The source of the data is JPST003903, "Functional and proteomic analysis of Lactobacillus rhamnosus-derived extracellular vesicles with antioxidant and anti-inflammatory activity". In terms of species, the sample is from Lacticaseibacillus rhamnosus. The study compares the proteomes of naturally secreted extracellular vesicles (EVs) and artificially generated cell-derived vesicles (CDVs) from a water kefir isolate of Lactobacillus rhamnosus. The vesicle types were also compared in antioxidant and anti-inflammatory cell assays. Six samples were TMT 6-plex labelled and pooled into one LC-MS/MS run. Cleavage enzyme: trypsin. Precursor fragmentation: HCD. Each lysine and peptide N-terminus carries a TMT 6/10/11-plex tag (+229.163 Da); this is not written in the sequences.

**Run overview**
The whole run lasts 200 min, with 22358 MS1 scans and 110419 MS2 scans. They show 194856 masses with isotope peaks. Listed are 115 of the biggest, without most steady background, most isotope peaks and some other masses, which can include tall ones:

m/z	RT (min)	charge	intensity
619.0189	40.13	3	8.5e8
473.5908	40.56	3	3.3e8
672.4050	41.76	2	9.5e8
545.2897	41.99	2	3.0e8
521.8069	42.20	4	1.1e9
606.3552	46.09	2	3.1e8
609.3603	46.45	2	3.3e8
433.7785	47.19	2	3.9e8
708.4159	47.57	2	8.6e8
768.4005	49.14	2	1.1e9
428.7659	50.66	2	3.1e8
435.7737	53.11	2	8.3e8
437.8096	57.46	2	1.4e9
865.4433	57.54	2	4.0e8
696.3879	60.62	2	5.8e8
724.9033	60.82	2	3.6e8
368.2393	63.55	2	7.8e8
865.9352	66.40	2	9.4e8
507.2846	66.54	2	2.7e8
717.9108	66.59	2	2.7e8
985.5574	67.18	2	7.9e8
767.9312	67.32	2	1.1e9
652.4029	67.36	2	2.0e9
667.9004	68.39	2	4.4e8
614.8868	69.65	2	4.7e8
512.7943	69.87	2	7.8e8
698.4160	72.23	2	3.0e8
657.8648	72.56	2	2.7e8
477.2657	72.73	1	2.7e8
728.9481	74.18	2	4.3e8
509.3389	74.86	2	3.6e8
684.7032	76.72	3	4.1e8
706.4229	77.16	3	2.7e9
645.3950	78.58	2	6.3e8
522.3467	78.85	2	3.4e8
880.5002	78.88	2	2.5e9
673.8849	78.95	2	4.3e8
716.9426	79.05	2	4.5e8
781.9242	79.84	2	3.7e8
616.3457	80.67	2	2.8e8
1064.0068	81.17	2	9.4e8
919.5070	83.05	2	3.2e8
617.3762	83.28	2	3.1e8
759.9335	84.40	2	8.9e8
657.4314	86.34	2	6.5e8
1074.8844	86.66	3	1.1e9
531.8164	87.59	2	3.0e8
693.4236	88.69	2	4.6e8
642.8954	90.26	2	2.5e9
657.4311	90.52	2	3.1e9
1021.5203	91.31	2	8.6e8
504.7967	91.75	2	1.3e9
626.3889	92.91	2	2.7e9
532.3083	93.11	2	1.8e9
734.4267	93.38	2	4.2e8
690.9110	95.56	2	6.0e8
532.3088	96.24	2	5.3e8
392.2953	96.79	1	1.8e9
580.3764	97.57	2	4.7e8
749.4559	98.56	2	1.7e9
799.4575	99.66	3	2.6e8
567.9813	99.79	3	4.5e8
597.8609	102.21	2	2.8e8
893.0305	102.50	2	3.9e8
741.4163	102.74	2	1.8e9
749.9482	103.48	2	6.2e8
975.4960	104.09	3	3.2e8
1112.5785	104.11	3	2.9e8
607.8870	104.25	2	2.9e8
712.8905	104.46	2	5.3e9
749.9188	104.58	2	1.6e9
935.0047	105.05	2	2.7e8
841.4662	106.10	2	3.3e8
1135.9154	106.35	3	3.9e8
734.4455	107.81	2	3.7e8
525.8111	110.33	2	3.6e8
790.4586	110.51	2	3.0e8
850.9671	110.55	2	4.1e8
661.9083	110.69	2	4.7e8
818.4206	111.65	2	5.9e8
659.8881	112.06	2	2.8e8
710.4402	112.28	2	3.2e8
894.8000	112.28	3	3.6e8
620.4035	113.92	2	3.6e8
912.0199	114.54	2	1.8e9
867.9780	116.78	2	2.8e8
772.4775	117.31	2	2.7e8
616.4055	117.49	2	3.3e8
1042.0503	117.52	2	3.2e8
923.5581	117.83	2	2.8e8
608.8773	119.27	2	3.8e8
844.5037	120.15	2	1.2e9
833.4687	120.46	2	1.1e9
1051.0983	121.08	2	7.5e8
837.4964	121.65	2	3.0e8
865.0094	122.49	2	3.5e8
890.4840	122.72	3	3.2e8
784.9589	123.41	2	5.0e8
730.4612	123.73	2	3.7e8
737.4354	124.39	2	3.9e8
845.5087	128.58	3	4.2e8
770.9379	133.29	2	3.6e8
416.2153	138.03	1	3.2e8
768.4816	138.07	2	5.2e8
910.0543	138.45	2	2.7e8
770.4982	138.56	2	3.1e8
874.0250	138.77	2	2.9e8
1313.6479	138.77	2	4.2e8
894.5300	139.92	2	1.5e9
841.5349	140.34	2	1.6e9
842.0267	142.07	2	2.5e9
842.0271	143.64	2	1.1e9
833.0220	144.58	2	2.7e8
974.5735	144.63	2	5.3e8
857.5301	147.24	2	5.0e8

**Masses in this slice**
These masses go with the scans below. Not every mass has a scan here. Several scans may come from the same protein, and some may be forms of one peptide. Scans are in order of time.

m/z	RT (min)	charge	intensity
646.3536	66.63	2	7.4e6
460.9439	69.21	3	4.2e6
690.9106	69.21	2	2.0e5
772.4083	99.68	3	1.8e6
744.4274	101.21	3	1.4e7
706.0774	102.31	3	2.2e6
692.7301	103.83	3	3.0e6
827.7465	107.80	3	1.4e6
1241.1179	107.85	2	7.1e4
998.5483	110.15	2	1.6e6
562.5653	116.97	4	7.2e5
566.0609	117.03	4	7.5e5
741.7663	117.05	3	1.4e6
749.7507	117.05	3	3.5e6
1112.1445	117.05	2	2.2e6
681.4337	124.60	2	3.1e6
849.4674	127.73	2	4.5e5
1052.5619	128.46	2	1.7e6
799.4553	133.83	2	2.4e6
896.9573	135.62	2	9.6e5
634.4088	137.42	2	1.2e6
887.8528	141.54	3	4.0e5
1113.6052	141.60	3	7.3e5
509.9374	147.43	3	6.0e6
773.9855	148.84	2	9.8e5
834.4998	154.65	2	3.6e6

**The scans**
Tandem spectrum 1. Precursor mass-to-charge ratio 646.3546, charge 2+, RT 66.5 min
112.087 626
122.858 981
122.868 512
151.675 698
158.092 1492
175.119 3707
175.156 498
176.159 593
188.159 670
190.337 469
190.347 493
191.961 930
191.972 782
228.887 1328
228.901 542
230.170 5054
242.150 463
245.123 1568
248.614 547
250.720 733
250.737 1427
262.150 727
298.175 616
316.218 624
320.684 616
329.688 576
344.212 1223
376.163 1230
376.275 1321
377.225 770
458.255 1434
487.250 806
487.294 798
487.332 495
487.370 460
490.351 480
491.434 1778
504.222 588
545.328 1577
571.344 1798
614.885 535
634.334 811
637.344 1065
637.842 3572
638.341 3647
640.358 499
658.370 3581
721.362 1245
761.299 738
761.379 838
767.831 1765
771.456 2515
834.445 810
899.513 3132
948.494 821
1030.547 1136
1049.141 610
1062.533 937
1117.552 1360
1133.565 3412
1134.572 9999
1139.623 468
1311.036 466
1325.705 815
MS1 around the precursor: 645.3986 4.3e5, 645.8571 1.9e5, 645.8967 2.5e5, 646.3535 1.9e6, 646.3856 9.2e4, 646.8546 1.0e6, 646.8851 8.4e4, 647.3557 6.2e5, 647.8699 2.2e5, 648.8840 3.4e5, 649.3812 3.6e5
Assignments:
| m/z | ion |
|---|---|
| 175.119 | y1 |
| 262.150 | y2 |
| 634.334 | y5 |
| 721.362 | y6 |
| 834.445 | y7 |
| 948.494 | y8 |
| 344.212 | b1 |
| 458.255 | b2 |
| 571.344 | b3 |
| 658.370 | b4 |
| 771.456 | b5 |
| 899.513 | b6 |
| 1030.547 | b7 |
| 158.092 | y1-17 |
| 245.123 | y2-17 |
| 376.163 | y3-17 |
| 504.222 | y4-17 |
| 640.358 | b4-18 |
| 316.218 | a1 |
| 637.344 | precursor-18^2 |
| 637.842 | precursor-17^2 |
| 112.087 | Imm-R-17 |
| 230.170 | intact tag |
| 638.341 | precursor-17^2 13C |
Sequences that fit:
1. NNLSLQMSR: 99%

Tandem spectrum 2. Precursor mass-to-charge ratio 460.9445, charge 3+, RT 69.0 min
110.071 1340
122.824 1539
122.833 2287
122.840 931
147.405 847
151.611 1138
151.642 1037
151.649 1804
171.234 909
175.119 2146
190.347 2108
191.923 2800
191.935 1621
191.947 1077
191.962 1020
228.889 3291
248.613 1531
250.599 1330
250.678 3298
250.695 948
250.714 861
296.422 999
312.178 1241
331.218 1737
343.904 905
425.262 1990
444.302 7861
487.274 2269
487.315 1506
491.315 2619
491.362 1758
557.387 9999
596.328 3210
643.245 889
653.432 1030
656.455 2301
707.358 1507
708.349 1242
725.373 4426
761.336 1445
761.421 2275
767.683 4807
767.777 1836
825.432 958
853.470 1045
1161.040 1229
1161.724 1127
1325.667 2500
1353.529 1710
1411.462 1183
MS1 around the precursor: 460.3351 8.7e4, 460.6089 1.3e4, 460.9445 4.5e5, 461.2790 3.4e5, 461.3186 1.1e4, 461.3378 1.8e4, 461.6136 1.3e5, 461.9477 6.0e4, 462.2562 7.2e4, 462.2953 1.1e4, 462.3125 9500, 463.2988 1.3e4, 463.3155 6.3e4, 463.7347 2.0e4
Assignments:
| m/z | ion |
|---|---|
| 175.119 | y1 |
| 312.178 | y2 |
| 425.262 | y3 |
| 596.328 | y5 |
| 725.373 | y6 |
| 331.218 | b1 |
| 444.302 | b2 |
| 557.387 | b3 |
| 656.455 | b4 |
| 707.358 | y6-18 |
| 708.349 | y6-17 |
| 110.071 | Imm-H |
Sequences that fit:
1. TLLVEGNLHR: 99%

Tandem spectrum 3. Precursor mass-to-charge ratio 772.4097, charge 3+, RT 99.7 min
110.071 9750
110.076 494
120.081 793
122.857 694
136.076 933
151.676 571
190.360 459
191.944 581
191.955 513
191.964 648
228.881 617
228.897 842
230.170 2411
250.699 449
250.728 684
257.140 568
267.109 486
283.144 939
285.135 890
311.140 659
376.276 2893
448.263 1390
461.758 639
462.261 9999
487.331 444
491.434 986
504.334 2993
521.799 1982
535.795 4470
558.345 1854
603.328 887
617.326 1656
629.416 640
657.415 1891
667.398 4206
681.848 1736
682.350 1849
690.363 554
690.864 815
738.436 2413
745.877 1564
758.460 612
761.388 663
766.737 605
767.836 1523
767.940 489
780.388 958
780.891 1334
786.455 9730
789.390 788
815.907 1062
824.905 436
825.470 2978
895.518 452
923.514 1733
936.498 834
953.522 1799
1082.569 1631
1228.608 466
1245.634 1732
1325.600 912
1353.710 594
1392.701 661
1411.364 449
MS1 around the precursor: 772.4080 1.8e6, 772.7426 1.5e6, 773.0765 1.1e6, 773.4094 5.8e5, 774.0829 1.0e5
Assignments:
| m/z | ion |
|---|---|
| 376.276 | y1 |
| 504.334 | y2 |
| 667.398 | y3 |
| 738.436 | y4 |
| 825.470 | y5 |
| 953.522 | y6 |
| 1082.569 | y7 |
| 1245.634 | y8 |
| 1392.701 | y9 |
| 558.345 | b3 |
| 657.415 | b4 |
| 786.455 | b5 |
| 923.514 | b6 |
| 462.261 | b6^2 |
| 535.795 | b7^2 |
| 617.326 | b8^2 |
| 681.848 | b9^2 |
| 745.877 | b10^2 |
| 789.390 | b11^2 |
| 824.905 | b12^2 |
| 936.498 | y6-17 |
| 1228.608 | y8-17 |
| 780.388 | b11-18^2 |
| 815.907 | b12-18^2 |
| 629.416 | a4 |
| 758.460 | a5 |
| 895.518 | a6 |
| 766.737 | precursor-17^3 |
| 257.140 | internal HF-28 |
| 267.109 | internal EH |
| 283.144 | internal FY-28 |
| 285.135 | internal HF |
| 311.140 | internal FY |
| 110.071 | Imm-H |
| 120.081 | Imm-F |
| 136.076 | Imm-Y |
| 230.170 | intact tag |
| 682.350 | b9^2 13C |
| 780.891 | b11-18^2 13C |
Sequences that fit:
1. TLNVEHFYEQSAYQK: 99%

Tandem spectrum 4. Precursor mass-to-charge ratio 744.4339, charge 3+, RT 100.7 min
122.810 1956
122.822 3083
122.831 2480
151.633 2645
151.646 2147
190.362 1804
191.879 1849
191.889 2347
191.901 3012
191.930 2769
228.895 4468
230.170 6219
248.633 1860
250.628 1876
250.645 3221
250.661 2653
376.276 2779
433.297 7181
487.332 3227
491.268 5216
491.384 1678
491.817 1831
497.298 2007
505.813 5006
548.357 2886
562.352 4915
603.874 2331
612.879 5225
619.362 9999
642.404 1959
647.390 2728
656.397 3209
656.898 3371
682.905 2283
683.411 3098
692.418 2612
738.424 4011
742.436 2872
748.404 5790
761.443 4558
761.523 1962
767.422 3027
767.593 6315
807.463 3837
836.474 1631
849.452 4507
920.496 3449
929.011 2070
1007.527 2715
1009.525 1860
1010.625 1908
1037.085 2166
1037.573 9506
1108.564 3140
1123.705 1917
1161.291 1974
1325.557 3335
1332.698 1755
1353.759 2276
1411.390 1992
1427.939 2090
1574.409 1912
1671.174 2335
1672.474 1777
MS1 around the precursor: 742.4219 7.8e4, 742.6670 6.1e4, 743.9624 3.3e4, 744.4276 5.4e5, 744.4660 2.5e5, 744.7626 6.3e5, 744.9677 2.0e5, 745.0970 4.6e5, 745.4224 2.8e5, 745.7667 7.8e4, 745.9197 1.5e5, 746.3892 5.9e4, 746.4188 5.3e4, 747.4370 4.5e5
Assignments:
| m/z | ion |
|---|---|
| 376.276 | y1 |
| 433.297 | y2 |
| 619.362 | y4 |
| 748.404 | y5 |
| 849.452 | y6 |
| 920.496 | y7 |
| 1007.527 | y8 |
| 1108.564 | y9 |
| 1010.625 | b7 |
| 505.813 | b7^2 |
| 1123.705 | b8 |
| 562.352 | b8^2 |
| 612.879 | b9^2 |
| 656.397 | b10^2 |
| 742.436 | b12^2 |
| 767.422 | b5-17 |
| 497.298 | b7-17^2 |
| 603.874 | b9-18^2 |
| 647.390 | b10-18^2 |
| 682.905 | b11-18^2 |
| 738.424 | precursor-18^3 |
| 230.170 | intact tag |
| 656.898 | b10^2 13C |
| 683.411 | b11-18^2 13C |
Sequences that fit:
1. SDRPVLLITSATEGEGK: 90%

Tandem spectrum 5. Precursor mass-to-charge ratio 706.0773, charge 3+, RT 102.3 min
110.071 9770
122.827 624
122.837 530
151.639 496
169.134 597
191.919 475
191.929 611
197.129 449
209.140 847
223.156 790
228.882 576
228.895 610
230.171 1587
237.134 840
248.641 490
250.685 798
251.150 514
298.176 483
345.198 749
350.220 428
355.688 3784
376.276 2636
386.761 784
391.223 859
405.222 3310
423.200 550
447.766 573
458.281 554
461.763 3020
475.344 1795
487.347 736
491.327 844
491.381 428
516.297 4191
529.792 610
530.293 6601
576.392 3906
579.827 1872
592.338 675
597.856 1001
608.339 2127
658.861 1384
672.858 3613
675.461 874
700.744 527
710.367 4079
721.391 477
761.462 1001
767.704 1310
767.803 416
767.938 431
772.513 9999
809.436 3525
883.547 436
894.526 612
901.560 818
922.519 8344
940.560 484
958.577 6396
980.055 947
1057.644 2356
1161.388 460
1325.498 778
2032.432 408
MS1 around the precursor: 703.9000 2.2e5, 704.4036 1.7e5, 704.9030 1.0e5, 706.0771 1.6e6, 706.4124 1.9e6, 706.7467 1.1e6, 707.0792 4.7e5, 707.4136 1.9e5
Assignments:
| m/z | ion |
|---|---|
| 376.276 | y1 |
| 475.344 | y2 |
| 576.392 | y3 |
| 675.461 | y4 |
| 772.513 | y5 |
| 386.761 | y5^2 |
| 901.560 | y6 |
| 958.577 | y7 |
| 1057.644 | y8 |
| 597.856 | y9^2 |
| 345.198 | b1 |
| 458.281 | b2 |
| 298.176 | b3^2 |
| 710.367 | b4 |
| 355.688 | b4^2 |
| 809.436 | b5 |
| 405.222 | b5^2 |
| 922.519 | b6 |
| 461.763 | b6^2 |
| 530.293 | b7^2 |
| 579.827 | b8^2 |
| 608.339 | b9^2 |
| 672.858 | b10^2 |
| 721.391 | b11^2 |
| 883.547 | y6-18 |
| 940.560 | y7-18 |
| 894.526 | a6 |
| 169.134 | internal PV-28 |
| 197.129 | internal PV |
| 209.140 | internal HV-28 |
| 223.156 | internal IH-28 |
| 237.134 | internal HV |
| 251.150 | internal IH |
| 350.220 | internal VLH |
| 423.200 | internal HVGE |
| 110.071 | Imm-H |
| 230.171 | intact tag |
Sequences that fit:
1. DIHDVLHVGEPVTVK: 99%

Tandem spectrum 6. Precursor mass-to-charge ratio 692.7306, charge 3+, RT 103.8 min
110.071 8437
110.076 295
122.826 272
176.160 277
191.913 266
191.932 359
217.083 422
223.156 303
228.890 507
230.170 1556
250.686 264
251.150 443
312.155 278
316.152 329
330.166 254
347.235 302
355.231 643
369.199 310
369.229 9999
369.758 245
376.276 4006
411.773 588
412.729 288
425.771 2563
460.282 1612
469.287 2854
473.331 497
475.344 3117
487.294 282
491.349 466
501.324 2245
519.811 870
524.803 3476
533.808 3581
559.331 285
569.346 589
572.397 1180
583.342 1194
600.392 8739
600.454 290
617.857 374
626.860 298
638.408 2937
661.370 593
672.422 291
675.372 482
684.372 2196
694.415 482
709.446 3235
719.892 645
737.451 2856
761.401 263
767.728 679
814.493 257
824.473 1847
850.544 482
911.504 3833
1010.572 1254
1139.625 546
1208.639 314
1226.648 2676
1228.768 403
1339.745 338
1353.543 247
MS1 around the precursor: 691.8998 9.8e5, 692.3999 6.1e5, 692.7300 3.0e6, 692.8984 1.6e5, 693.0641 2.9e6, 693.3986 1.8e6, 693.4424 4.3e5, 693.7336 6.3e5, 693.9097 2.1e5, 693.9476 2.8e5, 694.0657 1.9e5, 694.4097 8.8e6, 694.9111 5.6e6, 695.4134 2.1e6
Assignments:
| m/z | ion |
|---|---|
| 376.276 | y1 |
| 475.344 | y2 |
| 638.408 | y3 |
| 709.446 | y4 |
| 824.473 | y5 |
| 911.504 | y6 |
| 1010.572 | y7 |
| 1139.625 | y8 |
| 1226.648 | y9 |
| 501.324 | b3 |
| 600.392 | b4 |
| 737.451 | b5 |
| 369.229 | b5^2 |
| 425.771 | b6^2 |
| 469.287 | b7^2 |
| 533.808 | b8^2 |
| 583.342 | b9^2 |
| 626.860 | b10^2 |
| 684.372 | b11^2 |
| 719.892 | b12^2 |
| 1208.639 | y9-18 |
| 661.370 | y10-18^2 |
| 460.282 | b7-18^2 |
| 524.803 | b8-18^2 |
| 617.857 | b10-18^2 |
| 675.372 | b11-18^2 |
| 473.331 | a3 |
| 572.397 | a4 |
| 217.083 | internal SE |
| 223.156 | internal HI-28 |
| 251.150 | internal HI |
| 312.155 | internal ISE-18 |
| 316.152 | internal SEV |
| 330.166 | internal ISE |
| 110.071 | Imm-H |
| 230.170 | intact tag |
Sequences that fit:
1. TGLVHISEVSDAYVK: 99%

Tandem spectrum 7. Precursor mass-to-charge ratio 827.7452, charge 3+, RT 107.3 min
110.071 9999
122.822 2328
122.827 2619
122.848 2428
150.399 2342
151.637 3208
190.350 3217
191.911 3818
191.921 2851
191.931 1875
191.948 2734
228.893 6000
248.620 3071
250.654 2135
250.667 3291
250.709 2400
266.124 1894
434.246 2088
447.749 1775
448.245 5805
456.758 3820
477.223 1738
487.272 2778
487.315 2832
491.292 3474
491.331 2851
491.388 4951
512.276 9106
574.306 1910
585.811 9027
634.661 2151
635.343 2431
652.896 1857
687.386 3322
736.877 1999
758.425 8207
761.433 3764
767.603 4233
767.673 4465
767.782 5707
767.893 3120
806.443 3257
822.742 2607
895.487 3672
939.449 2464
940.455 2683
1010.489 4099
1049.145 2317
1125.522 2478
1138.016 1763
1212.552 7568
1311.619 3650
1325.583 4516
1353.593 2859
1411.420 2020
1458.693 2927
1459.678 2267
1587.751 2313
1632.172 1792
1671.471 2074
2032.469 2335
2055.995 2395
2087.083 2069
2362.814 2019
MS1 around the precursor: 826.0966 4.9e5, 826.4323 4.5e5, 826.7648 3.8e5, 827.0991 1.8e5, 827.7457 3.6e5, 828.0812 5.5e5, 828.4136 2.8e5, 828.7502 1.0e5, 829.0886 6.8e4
Assignments:
| m/z | ion |
|---|---|
| 939.449 | y8 |
| 1010.489 | y9 |
| 1125.522 | y10 |
| 1212.552 | y11 |
| 1311.619 | y12 |
| 1458.693 | y13 |
| 574.306 | b3 |
| 687.386 | b4 |
| 758.425 | b5 |
| 895.487 | b6 |
| 448.245 | b6^2 |
| 512.276 | b7^2 |
| 585.811 | b8^2 |
| 635.343 | b9^2 |
| 110.071 | Imm-H |
| 940.455 | y8 13C |
Sequences that fit:
1. TNELAHQFVSDASVSSQEFR: 99%

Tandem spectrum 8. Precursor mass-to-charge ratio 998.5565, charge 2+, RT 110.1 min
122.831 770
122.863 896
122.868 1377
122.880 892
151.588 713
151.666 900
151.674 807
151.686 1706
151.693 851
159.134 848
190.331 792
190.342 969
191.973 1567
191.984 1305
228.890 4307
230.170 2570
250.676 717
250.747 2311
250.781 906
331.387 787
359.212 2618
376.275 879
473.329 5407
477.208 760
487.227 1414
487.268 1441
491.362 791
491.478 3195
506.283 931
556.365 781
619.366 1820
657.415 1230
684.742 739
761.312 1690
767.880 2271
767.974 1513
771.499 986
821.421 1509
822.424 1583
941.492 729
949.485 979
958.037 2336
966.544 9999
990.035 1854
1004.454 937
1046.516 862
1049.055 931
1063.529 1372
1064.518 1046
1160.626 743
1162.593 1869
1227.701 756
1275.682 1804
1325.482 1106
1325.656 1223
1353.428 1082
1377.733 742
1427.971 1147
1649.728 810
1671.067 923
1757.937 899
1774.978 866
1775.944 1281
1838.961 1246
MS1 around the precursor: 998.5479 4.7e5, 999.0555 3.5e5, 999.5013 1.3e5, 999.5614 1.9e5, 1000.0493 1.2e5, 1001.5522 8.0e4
Assignments:
| m/z | ion |
|---|---|
| 376.275 | y1 |
| 473.329 | y2 |
| 1377.733 | y10 |
| 359.212 | b1 |
| 506.283 | b2 |
| 619.366 | b3 |
| 821.421 | b5 |
| 949.485 | b6 |
| 1063.529 | b7 |
| 1162.593 | b8 |
| 1275.682 | b9 |
| 556.365 | y3-64 |
| 657.415 | y4-64 |
| 1046.516 | b7-17 |
| 966.544 | precursor-64^2 |
| 990.035 | precursor-17^2 |
| 230.170 | intact tag |
| 822.424 | b5 13C |
Sequences that fit:
1. EFLSDQNVITM[Oxidation]PK: 90%

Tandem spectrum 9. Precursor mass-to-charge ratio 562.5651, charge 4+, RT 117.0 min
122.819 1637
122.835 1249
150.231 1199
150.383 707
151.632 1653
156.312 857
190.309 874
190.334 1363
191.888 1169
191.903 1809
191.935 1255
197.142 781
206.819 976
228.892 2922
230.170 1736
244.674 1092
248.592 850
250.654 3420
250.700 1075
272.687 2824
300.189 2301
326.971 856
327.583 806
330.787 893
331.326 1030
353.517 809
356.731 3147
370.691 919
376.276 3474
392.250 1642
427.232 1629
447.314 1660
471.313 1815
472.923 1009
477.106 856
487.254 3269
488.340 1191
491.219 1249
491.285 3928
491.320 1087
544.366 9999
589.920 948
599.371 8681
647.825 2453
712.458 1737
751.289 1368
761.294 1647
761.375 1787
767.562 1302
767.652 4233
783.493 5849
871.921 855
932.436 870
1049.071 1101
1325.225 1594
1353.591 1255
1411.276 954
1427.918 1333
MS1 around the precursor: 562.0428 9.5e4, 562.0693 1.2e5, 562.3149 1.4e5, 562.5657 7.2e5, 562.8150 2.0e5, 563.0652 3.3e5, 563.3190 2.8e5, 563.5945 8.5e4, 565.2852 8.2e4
Assignments:
| m/z | ion |
|---|---|
| 376.276 | y1 |
| 447.314 | y2 |
| 544.366 | y3 |
| 272.687 | y3^2 |
| 370.691 | y5^2 |
| 427.232 | y6^2 |
| 647.825 | y11^2 |
| 471.313 | b2 |
| 599.371 | b3 |
| 712.458 | b4 |
| 783.493 | b5 |
| 230.170 | intact tag |
Sequences that fit:
1. IQQLAVAPAGSELGDPAK with an aluminium ion in place of three protons (+23.958 Da); the site is not settled: 90%

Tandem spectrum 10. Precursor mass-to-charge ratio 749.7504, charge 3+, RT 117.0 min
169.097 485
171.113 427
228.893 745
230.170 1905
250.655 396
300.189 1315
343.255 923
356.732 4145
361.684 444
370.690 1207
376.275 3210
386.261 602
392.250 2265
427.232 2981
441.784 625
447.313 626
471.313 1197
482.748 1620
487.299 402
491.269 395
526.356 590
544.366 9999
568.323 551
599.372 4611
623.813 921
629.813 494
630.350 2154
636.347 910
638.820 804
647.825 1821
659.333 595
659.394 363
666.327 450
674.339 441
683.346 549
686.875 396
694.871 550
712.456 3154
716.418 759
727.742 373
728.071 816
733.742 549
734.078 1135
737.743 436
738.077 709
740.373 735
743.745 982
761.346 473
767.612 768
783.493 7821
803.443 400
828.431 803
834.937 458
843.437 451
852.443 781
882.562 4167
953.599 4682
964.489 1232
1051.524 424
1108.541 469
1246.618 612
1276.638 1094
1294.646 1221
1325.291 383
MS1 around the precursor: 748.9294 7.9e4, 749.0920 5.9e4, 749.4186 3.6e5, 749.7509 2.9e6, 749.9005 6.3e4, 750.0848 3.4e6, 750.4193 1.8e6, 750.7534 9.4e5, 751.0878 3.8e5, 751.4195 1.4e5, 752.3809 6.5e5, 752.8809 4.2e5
Same neutral mass as scan 9, in a different charge state and at about the same time. The peaks in common include that scan's b4, b5, y1, y2, y3, y5^2, y6^2 and y11^2.
Assignments:
| m/z | ion |
|---|---|
| 376.275 | y1 |
| 447.313 | y2 |
| 544.366 | y3 |
| 683.346 | y4 |
| 740.373 | y5 |
| 370.690 | y5^2 |
| 427.232 | y6^2 |
| 1294.646 | y11 |
| 647.825 | y11^2 |
| 343.255 | b1 |
| 471.313 | b2 |
| 599.372 | b3 |
| 712.456 | b4 |
| 783.493 | b5 |
| 882.562 | b6 |
| 953.599 | b7 |
| 526.356 | y3-18 |
| 666.327 | y4-17 |
| 361.684 | y5-18^2 |
| 964.489 | y7-18 |
| 482.748 | y7-18^2 |
| 1051.524 | y8-18 |
| 1108.541 | y9-18 |
| 1276.638 | y11-18 |
| 638.820 | y11-18^2 |
| 674.339 | y12-18^2 |
| 743.745 | precursor-18^3 |
| 169.097 | internal AP |
| 171.113 | internal AV |
| 230.170 | intact tag |
Sequences that fit:
1. IQQLAVAPAGSELGDPAK + an aluminium ion in place of three protons (+23.958 Da) (site open): 90%

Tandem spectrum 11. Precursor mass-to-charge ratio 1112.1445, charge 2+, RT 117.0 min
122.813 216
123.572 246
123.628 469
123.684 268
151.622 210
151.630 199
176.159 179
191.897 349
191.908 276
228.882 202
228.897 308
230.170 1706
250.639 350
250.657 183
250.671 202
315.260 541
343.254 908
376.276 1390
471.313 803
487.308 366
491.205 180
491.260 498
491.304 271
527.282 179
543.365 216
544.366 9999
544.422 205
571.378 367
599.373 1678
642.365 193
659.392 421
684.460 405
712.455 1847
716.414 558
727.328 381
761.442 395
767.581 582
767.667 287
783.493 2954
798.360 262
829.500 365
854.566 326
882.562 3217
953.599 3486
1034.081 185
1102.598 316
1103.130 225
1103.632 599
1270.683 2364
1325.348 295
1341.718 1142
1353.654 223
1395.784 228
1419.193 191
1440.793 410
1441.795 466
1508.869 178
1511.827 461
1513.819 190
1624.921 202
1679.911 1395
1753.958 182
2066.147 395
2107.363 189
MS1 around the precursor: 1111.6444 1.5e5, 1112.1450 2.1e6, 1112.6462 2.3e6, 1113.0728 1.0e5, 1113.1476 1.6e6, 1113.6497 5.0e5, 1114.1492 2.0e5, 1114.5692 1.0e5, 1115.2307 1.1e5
Against scan 10, this peptide measures about 23.95 Da lighter. Shared peaks include scan 10's b2, b3, b4, b5, b6, b7, y1 and y3. Moved by the same mass: scan 10's y4 to 659.392, y5 to 716.414, y11 to 1270.683.
Assignments:
| m/z | ion |
|---|---|
| 376.276 | y1 |
| 544.366 | y3 |
| 659.392 | y4 |
| 716.414 | y5 |
| 829.500 | y6 |
| 1102.598 | y9 |
| 1270.683 | y11 |
| 1341.718 | y12 |
| 1440.793 | y13 |
| 1511.827 | y14 |
| 1624.921 | y15 |
| 343.254 | b1 |
| 471.313 | b2 |
| 599.373 | b3 |
| 712.455 | b4 |
| 783.493 | b5 |
| 882.562 | b6 |
| 953.599 | b7 |
| 1679.911 | b15 |
| 642.365 | y4-17 |
| 315.260 | a1 |
| 571.378 | a3 |
| 684.460 | a4 |
| 854.566 | a6 |
| 1103.130 | precursor-18^2 |
| 1103.632 | precursor-17^2 |
| 230.170 | intact tag |
| 1441.795 | y13 13C |
Sequences that fit:
1. IQQLAVAPAGSELGDPAK: 99%

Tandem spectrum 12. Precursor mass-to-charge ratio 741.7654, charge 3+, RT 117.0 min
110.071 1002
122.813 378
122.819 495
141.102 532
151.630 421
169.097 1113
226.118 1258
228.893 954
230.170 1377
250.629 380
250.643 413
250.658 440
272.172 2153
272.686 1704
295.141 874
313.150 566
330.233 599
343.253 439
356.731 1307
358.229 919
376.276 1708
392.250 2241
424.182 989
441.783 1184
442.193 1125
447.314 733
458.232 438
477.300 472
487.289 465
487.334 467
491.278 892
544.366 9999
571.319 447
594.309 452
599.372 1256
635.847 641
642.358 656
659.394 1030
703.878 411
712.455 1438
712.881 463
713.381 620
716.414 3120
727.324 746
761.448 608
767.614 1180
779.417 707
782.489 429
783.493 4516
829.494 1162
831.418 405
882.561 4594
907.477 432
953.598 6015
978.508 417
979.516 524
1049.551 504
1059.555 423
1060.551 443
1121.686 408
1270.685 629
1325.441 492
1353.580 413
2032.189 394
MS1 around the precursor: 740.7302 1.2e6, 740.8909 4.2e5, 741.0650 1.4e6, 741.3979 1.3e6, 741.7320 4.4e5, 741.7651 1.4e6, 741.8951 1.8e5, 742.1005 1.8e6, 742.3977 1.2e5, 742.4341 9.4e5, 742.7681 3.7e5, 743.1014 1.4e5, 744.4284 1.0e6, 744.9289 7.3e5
The same neutral mass as scan 11, in a different charge state and at about the same time. Recurring here: scan 11's b6, b7, y1, y3, y4, y5, y6 and y11.
Assignments:
| m/z | ion |
|---|---|
| 376.276 | y1 |
| 447.314 | y2 |
| 544.366 | y3 |
| 272.686 | y3^2 |
| 659.394 | y4 |
| 716.414 | y5 |
| 829.494 | y6 |
| 1270.685 | y11 |
| 635.847 | y11^2 |
| 343.253 | b1 |
| 599.372 | b3 |
| 712.455 | b4 |
| 783.493 | b5 |
| 882.561 | b6 |
| 953.598 | b7 |
| 1121.686 | b9 |
| 141.102 | internal AP-28 |
| 169.097 | internal AP |
| 226.118 | internal PAG |
| 313.150 | internal PAGS |
| 442.193 | internal PAGSE |
| 230.170 | intact tag |
Sequences that fit:
1. IQQLAVAPAGSELGDPAK: 99%

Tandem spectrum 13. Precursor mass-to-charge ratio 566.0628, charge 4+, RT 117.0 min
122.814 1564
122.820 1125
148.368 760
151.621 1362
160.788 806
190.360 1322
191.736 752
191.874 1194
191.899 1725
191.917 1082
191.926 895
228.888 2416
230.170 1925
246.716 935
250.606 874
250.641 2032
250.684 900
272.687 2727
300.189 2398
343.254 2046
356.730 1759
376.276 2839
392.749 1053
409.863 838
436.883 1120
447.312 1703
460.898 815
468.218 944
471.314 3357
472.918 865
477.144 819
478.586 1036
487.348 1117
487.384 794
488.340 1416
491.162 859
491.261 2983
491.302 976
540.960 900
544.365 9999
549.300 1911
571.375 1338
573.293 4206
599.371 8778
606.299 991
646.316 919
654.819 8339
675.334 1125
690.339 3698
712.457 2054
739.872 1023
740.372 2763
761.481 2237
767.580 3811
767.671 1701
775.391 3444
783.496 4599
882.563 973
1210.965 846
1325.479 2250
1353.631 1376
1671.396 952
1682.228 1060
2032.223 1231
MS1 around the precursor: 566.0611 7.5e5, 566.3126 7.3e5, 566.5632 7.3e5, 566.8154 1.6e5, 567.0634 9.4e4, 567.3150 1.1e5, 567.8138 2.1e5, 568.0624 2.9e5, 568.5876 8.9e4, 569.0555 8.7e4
Against scan 11, this peptide measures about 37.95 Da heavier. The peaks in common include that scan's b1, b2, b3, b4, b5, b6, y1 and y3.
Assignments:
| m/z | ion |
|---|---|
| 376.276 | y1 |
| 447.312 | y2 |
| 544.365 | y3 |
| 272.687 | y3^2 |
| 606.299 | y10^2 |
| 654.819 | y11^2 |
| 690.339 | y12^2 |
| 739.872 | y13^2 |
| 775.391 | y14^2 |
| 343.254 | b1 |
| 471.314 | b2 |
| 599.371 | b3 |
| 712.457 | b4 |
| 783.496 | b5 |
| 882.563 | b6 |
| 571.375 | a3 |
| 230.170 | intact tag |
Sequences that fit:
1. IQQLAVAPAGSELGDPAK, carrying a calcium ion in place of two protons (+37.947 Da) at an undetermined site: 90%

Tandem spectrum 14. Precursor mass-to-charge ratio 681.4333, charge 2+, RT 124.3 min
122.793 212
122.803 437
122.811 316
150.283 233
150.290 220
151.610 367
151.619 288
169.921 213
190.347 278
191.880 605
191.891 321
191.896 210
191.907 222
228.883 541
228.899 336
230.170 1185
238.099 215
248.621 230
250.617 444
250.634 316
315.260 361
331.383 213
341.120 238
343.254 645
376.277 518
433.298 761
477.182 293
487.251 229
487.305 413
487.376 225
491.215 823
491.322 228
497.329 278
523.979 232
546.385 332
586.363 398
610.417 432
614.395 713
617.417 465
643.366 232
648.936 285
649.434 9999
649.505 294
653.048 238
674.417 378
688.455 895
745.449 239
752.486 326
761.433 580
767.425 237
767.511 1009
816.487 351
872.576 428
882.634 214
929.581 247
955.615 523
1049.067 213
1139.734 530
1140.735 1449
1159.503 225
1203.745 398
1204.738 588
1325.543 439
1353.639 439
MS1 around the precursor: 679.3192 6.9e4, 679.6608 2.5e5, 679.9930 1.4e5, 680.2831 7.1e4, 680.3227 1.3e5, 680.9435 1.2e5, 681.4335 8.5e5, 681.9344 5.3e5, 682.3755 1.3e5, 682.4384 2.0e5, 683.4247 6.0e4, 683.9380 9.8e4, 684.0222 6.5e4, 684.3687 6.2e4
Assignments:
| m/z | ion |
|---|---|
| 376.277 | y1 |
| 433.298 | y2 |
| 546.385 | y3 |
| 617.417 | y4 |
| 688.455 | y5 |
| 872.576 | y7 |
| 343.254 | b1 |
| 674.417 | b4 |
| 745.449 | b5 |
| 816.487 | b6 |
| 929.581 | b7 |
| 955.615 | y8-64 |
| 497.329 | b3-64 |
| 610.417 | b4-64 |
| 752.486 | b6-64 |
| 315.260 | a1 |
| 649.434 | precursor-64^2 |
| 230.170 | intact tag |
Sequences that fit:
1. LM[Oxidation]ALAALGK: 99%

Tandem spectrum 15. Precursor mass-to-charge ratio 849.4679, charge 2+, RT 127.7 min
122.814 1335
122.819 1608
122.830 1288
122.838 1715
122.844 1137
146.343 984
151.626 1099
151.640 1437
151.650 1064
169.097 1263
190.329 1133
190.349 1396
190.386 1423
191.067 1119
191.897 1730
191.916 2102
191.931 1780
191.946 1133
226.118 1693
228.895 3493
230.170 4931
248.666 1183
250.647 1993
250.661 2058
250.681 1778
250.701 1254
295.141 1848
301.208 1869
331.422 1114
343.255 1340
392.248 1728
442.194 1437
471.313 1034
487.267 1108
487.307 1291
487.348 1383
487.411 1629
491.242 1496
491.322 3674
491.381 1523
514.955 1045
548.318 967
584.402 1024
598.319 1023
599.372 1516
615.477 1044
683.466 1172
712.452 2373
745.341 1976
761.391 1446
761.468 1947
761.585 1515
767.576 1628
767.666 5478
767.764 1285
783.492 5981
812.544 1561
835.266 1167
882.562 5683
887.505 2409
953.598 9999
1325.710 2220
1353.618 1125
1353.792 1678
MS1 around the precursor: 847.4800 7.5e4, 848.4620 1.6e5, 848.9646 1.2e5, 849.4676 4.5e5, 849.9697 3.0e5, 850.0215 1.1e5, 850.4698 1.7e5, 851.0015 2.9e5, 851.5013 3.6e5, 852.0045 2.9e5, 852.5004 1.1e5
Against scan 12, this peptide measures about 525.35 Da lighter. The peaks in common include that scan's b1, b3, b4, b5, b6 and b7. Moved by the same mass: that scan's y5 to 191.067 (y2 here), y11 to 745.341 (y8 here).
Assignments:
| m/z | ion |
|---|---|
| 191.067 | y2 |
| 745.341 | y8 |
| 343.255 | b1 |
| 471.313 | b2 |
| 599.372 | b3 |
| 712.452 | b4 |
| 783.492 | b5 |
| 882.562 | b6 |
| 953.598 | b7 |
| 226.118 | internal PAG |
| 442.194 | internal PAGSE |
| 230.170 | intact tag |
Sequences that fit:
1. IQQLAVAPAGSELGD: 99%

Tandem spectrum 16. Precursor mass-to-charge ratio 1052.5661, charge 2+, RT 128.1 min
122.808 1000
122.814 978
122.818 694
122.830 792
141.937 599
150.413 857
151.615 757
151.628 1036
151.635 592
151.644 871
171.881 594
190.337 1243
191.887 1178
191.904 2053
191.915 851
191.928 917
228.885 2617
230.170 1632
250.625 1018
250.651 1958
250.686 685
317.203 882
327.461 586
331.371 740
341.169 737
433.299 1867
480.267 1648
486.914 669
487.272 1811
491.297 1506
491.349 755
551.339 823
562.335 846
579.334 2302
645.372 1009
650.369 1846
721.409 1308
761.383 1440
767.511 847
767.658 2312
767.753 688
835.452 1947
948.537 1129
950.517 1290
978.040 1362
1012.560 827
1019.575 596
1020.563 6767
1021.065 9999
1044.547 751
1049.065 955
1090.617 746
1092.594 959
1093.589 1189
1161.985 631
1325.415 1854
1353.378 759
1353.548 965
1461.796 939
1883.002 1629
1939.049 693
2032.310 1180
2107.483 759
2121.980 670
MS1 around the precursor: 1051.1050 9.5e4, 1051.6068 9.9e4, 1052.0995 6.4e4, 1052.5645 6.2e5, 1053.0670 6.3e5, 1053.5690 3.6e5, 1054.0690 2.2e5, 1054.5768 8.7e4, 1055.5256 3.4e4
Assignments:
| m/z | ion |
|---|---|
| 433.299 | y2 |
| 562.335 | y3 |
| 317.203 | b1 |
| 480.267 | b2 |
| 579.334 | b3 |
| 650.369 | b4 |
| 721.409 | b5 |
| 835.452 | b6 |
| 948.537 | b7 |
| 1019.575 | b8 |
| 1090.617 | b9 |
| 950.517 | y7-64 |
| 1092.594 | y9-64 |
| 1461.796 | y13-64 |
| 551.339 | a3 |
| 1020.563 | precursor-64^2 |
| 230.170 | intact tag |
| 1021.065 | precursor-64^2 13C |
| 1093.589 | y9-64 13C |
Sequences that fit:
1. SYVAANLAASFAM[Oxidation]EGK: 99%

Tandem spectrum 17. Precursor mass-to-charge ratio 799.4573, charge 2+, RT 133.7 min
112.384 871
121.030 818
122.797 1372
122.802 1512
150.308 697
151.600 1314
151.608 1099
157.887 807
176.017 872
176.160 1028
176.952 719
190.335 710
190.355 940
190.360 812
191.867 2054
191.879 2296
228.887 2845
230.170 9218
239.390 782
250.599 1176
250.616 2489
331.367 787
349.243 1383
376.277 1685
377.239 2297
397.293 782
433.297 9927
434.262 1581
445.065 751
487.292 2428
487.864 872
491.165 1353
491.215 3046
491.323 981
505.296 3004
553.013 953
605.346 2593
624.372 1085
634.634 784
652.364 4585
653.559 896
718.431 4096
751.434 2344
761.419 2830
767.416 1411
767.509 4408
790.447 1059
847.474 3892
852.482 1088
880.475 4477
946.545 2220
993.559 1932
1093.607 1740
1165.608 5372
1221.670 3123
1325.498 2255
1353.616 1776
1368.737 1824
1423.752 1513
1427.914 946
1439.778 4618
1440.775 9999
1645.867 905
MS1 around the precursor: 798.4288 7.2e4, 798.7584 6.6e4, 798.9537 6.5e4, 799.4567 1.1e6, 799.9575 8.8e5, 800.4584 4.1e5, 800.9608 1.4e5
Assignments:
| m/z | ion |
|---|---|
| 376.277 | y1 |
| 433.297 | y2 |
| 605.346 | y4 |
| 718.431 | y5 |
| 847.474 | y6 |
| 946.545 | y7 |
| 1093.607 | y8 |
| 1221.670 | y10 |
| 377.239 | b1 |
| 434.262 | b2 |
| 505.296 | b3 |
| 652.364 | b4 |
| 751.434 | b5 |
| 880.475 | b6 |
| 993.559 | b7 |
| 1165.608 | b9 |
| 487.292 | b3-18 |
| 349.243 | a1 |
| 624.372 | a4 |
| 852.482 | a6 |
| 790.447 | precursor-18^2 |
| 230.170 | intact tag |
Sequences that fit:
1. FGAFVELGDGK: 99%

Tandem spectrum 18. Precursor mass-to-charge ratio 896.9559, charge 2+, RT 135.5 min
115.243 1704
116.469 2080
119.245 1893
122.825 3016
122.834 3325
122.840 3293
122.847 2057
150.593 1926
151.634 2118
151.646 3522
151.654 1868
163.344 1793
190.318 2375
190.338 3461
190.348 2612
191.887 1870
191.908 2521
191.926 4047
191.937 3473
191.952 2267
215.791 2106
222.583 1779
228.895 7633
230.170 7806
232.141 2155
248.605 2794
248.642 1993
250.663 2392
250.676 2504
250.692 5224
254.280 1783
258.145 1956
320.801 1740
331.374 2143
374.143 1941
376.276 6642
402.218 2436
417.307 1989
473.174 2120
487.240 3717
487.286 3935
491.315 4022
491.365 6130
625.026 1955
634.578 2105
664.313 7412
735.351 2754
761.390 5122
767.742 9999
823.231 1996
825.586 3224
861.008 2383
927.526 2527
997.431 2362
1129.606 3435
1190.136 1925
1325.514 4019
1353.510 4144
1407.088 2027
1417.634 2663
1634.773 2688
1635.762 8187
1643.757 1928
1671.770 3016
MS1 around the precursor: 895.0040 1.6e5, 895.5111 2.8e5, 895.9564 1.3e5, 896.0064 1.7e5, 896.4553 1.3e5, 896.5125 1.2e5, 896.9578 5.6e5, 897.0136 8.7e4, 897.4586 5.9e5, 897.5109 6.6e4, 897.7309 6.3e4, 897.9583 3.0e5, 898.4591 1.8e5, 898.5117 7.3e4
Assignments:
| m/z | ion |
|---|---|
| 376.276 | y1 |
| 927.526 | y6 |
| 402.218 | b2 |
| 664.313 | b4 |
| 735.351 | b5 |
| 997.431 | b7 |
| 1417.634 | b11 |
| 230.170 | intact tag |
Sequences that fit:
1. GDFDAMMSGYLK: 90%

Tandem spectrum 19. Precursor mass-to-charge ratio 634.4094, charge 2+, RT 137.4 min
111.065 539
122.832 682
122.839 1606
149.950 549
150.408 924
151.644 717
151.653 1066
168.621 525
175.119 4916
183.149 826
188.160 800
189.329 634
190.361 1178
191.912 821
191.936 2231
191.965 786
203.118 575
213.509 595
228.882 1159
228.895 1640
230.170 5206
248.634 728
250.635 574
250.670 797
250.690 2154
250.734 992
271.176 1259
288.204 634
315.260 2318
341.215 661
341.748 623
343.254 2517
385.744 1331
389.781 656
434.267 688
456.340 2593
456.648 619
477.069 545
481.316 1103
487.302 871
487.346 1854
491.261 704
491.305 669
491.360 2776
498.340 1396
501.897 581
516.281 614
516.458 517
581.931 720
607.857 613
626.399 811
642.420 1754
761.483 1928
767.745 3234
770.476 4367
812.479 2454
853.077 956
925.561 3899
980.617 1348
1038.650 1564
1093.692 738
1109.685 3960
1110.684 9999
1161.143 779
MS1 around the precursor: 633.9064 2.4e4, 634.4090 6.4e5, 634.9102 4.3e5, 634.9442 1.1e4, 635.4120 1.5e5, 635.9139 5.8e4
Assignments:
| m/z | ion |
|---|---|
| 175.119 | y1 |
| 288.204 | y2 |
| 498.340 | y4 |
| 626.399 | y5 |
| 812.479 | y6 |
| 925.561 | y7 |
| 343.254 | b1 |
| 456.340 | b2 |
| 642.420 | b3 |
| 770.476 | b4 |
| 980.617 | b6 |
| 1093.692 | b7 |
| 271.176 | y2-17 |
| 481.316 | y4-17 |
| 315.260 | a1 |
| 230.170 | intact tag |
Sequences that fit:
1. ILWQPILR: 99%

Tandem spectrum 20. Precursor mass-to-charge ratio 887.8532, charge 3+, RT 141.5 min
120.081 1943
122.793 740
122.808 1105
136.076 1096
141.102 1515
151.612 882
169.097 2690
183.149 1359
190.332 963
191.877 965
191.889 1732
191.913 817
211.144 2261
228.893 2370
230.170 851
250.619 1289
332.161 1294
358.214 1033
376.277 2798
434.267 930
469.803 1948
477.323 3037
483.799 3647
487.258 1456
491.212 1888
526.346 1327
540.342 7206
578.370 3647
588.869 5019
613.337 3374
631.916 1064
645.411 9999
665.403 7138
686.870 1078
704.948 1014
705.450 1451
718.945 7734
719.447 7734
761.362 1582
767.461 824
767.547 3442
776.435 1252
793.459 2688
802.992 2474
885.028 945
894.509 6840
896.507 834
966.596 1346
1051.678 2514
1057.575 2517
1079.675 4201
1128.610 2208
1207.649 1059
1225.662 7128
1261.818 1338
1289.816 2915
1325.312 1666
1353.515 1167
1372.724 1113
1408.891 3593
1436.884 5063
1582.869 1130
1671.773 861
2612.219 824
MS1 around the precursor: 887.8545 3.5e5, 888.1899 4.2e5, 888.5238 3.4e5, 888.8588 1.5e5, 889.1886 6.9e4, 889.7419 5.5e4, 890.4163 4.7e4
Assignments:
| m/z | ion |
|---|---|
| 376.277 | y1 |
| 477.323 | y2 |
| 578.370 | y3 |
| 665.403 | y4 |
| 793.459 | y5 |
| 894.509 | y6 |
| 1057.575 | y7 |
| 1128.610 | y8 |
| 1225.662 | y9 |
| 613.337 | y9^2 |
| 1372.724 | y10 |
| 686.870 | y10^2 |
| 1582.869 | y12 |
| 434.267 | b6^2 |
| 966.596 | b7 |
| 483.799 | b7^2 |
| 1079.675 | b8 |
| 540.342 | b8^2 |
| 588.869 | b9^2 |
| 1289.816 | b10 |
| 645.411 | b10^2 |
| 1436.884 | b11 |
| 718.945 | b11^2 |
| 802.992 | b13^2 |
| 776.435 | y5-17 |
| 1207.649 | y9-18 |
| 1051.678 | a8 |
| 1261.818 | a10 |
| 1408.891 | a11 |
| 141.102 | internal PA-28 |
| 169.097 | internal PA |
| 183.149 | internal PI-28 |
| 211.144 | internal PI |
| 332.161 | internal PAY |
| 358.214 | internal PLF |
| 120.081 | Imm-F |
| 136.076 | Imm-Y |
| 230.170 | intact tag |
| 719.447 | b11^2 13C |
Sequences that fit:
1. GDRPIVVIPLFPAYTQSTTK: 99%

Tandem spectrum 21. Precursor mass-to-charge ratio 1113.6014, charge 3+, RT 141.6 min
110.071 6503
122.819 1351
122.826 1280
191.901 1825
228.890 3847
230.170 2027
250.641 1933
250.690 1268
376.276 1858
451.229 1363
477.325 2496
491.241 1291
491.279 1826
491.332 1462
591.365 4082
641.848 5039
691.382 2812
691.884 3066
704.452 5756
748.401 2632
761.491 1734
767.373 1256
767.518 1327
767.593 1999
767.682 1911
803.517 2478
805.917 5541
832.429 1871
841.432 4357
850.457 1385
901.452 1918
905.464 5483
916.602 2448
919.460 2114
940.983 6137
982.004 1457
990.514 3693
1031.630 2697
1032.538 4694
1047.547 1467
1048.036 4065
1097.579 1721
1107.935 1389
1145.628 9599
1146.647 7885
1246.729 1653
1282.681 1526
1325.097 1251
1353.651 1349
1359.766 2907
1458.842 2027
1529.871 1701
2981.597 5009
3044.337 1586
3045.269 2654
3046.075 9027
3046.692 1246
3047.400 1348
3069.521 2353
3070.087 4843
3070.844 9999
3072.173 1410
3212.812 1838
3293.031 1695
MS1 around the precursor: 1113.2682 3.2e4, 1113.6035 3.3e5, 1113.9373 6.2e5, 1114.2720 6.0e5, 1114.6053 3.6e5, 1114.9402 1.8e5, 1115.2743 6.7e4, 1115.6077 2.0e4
Assignments:
| m/z | ion |
|---|---|
| 376.276 | y1 |
| 477.325 | y2 |
| 591.365 | y3 |
| 704.452 | y4 |
| 803.517 | y5 |
| 916.602 | y6 |
| 1031.630 | y7 |
| 1146.647 | y8 |
| 1359.766 | y10 |
| 1458.842 | y11 |
| 1529.871 | y12 |
| 1097.579 | y18^2 |
| 832.429 | b6 |
| 919.460 | b7 |
| 1032.538 | b8 |
| 1145.628 | b9 |
| 1282.681 | b10 |
| 641.848 | b10^2 |
| 691.382 | b11^2 |
| 748.401 | b12^2 |
| 805.917 | b13^2 |
| 841.432 | b14^2 |
| 905.464 | b15^2 |
| 940.983 | b16^2 |
| 990.514 | b17^2 |
| 1047.547 | b18^2 |
| 901.452 | b7-18 |
| 982.004 | b17-17^2 |
| 1107.935 | precursor-17^3 |
| 110.071 | Imm-H |
| 230.170 | intact tag |
| 691.884 | b11^2 13C |
Sequences that fit:
1. DTEGLSSLIHVNDAQAVNVDDLVINTK: 99%

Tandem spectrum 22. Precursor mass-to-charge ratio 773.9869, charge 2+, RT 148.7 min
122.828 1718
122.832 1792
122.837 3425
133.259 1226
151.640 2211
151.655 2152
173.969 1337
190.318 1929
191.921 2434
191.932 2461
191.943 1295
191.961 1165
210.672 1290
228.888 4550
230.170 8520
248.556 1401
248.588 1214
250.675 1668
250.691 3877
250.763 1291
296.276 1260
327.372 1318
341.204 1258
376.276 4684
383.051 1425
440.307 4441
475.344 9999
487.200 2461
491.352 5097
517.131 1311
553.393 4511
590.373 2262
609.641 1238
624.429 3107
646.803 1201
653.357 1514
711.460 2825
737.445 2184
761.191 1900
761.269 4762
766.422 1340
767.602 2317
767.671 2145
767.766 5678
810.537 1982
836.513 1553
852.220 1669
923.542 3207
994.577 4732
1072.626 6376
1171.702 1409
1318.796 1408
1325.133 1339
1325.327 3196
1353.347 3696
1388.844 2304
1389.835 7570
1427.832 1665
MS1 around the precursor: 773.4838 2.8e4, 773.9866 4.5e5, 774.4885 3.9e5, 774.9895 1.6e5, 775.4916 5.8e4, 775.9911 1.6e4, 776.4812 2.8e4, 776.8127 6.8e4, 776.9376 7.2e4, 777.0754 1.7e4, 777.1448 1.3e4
Assignments:
| m/z | ion |
|---|---|
| 376.276 | y1 |
| 475.344 | y2 |
| 590.373 | y3 |
| 737.445 | y4 |
| 836.513 | y5 |
| 923.542 | y6 |
| 994.577 | y7 |
| 440.307 | b2 |
| 553.393 | b3 |
| 624.429 | b4 |
| 711.460 | b5 |
| 810.537 | b6 |
| 1072.626 | b8 |
| 1171.702 | b9 |
| 230.170 | intact tag |
Sequences that fit:
1. PILASVFDVK: 99%

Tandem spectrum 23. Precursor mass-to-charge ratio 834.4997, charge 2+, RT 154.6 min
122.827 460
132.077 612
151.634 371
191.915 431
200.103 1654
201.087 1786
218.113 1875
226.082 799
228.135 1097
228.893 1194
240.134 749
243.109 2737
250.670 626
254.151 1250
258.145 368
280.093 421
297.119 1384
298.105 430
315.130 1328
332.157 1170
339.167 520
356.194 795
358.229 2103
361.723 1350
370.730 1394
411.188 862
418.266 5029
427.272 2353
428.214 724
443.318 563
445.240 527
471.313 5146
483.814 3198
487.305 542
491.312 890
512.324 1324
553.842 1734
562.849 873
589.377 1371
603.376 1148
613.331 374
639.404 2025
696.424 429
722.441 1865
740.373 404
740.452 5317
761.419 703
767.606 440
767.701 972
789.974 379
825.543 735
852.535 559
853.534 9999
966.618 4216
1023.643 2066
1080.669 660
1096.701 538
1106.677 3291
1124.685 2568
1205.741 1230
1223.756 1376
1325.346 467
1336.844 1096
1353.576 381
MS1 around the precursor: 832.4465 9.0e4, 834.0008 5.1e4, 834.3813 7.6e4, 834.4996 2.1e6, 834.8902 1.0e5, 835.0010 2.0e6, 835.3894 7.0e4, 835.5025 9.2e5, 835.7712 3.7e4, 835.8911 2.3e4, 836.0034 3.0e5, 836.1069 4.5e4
Assignments:
| m/z | ion |
|---|---|
| 218.113 | y2 |
| 332.157 | y3 |
| 445.240 | y4 |
| 358.229 | b1 |
| 471.313 | b2 |
| 639.404 | b4 |
| 740.452 | b5 |
| 853.534 | b6 |
| 966.618 | b7 |
| 1023.643 | b8 |
| 1124.685 | b9 |
| 1223.756 | b10 |
| 1336.844 | b11 |
| 200.103 | y2-18 |
| 201.087 | y2-17 |
| 315.130 | y3-17 |
| 428.214 | y4-17 |
| 722.441 | b5-18 |
| 1106.677 | b9-18 |
| 1205.741 | b10-18 |
| 443.318 | a2 |
| 825.543 | a6 |
| 1096.701 | a9 |
| 228.135 | internal LN |
| 240.134 | internal GTV-18 |
| 243.109 | internal NQ |
| 258.145 | internal GTV |
| 356.194 | internal LNQ |
Sequences that fit:
1. QLPATLIGTVLNQA: 99%

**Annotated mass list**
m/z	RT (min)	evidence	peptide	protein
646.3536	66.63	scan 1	NNLSLQMSR	Tyrosine-protein kinase CpsD (A0A508YPX1)
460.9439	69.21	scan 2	TLLVEGNLHR	Tyrosine-protein kinase CpsD (A0A508YPX1)
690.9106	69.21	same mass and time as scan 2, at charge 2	TLLVEGNLHR	Tyrosine-protein kinase CpsD (A0A508YPX1)
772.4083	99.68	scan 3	TLNVEHFYEQSAYQK	hemH
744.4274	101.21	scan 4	SDRPVLLITSATEGEGK	Tyrosine-protein kinase CpsD (A0A508YPX1)
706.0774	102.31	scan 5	DIHDVLHVGEPVTVK	RNA-binding protein (A0AAX0K086)
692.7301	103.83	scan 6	TGLVHISEVSDAYVK	RNA-binding protein (A0AAX0K086)
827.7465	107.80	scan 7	TNELAHQFVSDASVSSQEFR	Tyrosine-protein kinase CpsD (A0A508YPX1)
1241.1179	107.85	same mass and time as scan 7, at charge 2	TNELAHQFVSDASVSSQEFR	Tyrosine-protein kinase CpsD (A0A508YPX1)
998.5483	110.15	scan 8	EFLSDQNVITM[Oxidation]PK	hemH
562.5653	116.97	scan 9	IQQLAVAPAGSELGDPAK with an aluminium ion in place of three protons (+23.958 Da) (unlocalised)	Tyrosine-protein kinase CpsD (A0A508YPX1)
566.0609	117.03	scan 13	IQQLAVAPAGSELGDPAK, carrying a calcium ion in place of two protons (+37.947 Da) at an undetermined site	Tyrosine-protein kinase CpsD (A0A508YPX1)
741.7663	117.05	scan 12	IQQLAVAPAGSELGDPAK	Tyrosine-protein kinase CpsD (A0A508YPX1)
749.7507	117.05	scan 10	IQQLAVAPAGSELGDPAK with an aluminium ion in place of three protons (+23.958 Da) (unlocalised)	Tyrosine-protein kinase CpsD (A0A508YPX1)
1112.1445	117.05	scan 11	IQQLAVAPAGSELGDPAK	Tyrosine-protein kinase CpsD (A0A508YPX1)
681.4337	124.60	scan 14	LM[Oxidation]ALAALGK	hemH
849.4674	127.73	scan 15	IQQLAVAPAGSELGD	Tyrosine-protein kinase CpsD (A0A508YPX1)
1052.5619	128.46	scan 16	SYVAANLAASFAM[Oxidation]EGK	Tyrosine-protein kinase CpsD (A0A508YPX1)
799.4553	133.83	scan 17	FGAFVELGDGK	RNA-binding protein (A0AAX0K086)
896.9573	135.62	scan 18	GDFDAMMSGYLK	RNA-binding protein (A0AAX0K086)
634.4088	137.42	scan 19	ILWQPILR	hemH
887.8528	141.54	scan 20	GDRPIVVIPLFPAYTQSTTK	hemH
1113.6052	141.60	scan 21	DTEGLSSLIHVNDAQAVNVDDLVINTK	Tyrosine-protein kinase CpsD (A0A508YPX1)
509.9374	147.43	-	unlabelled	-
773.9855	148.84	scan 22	PILASVFDVK	Tyrosine-protein kinase CpsD (A0A508YPX1)
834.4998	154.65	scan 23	QLPATLIGTVLNQA	Tyrosine-protein kinase CpsD (A0A508YPX1)

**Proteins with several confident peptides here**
- Scans 1, 2, 4, 7, 9, 10, 11, 12, 13, 15, 16, 21, 22 and 23: 10 peptides of Tyrosine-protein kinase CpsD (E6L36_04785, A0A508YPX1). These scans cover residues 2-21, 25-66, 68-132 and 199-212 of its 212 residues.
- Scans 3, 8, 14, 19 and 20: 5 peptides of Coproporphyrin III ferrochelatase (hemH, A0A508YUJ1). These scans cover residues 27-47, 116-135, 148-162 and 243-251 of its 323 residues.
- Scans 5, 6, 17 and 18: 4 peptides of RNA-binding protein (BWR10_12105, A0AAX0K086). These scans cover residues 19-59 and 123-134 of its 159 residues.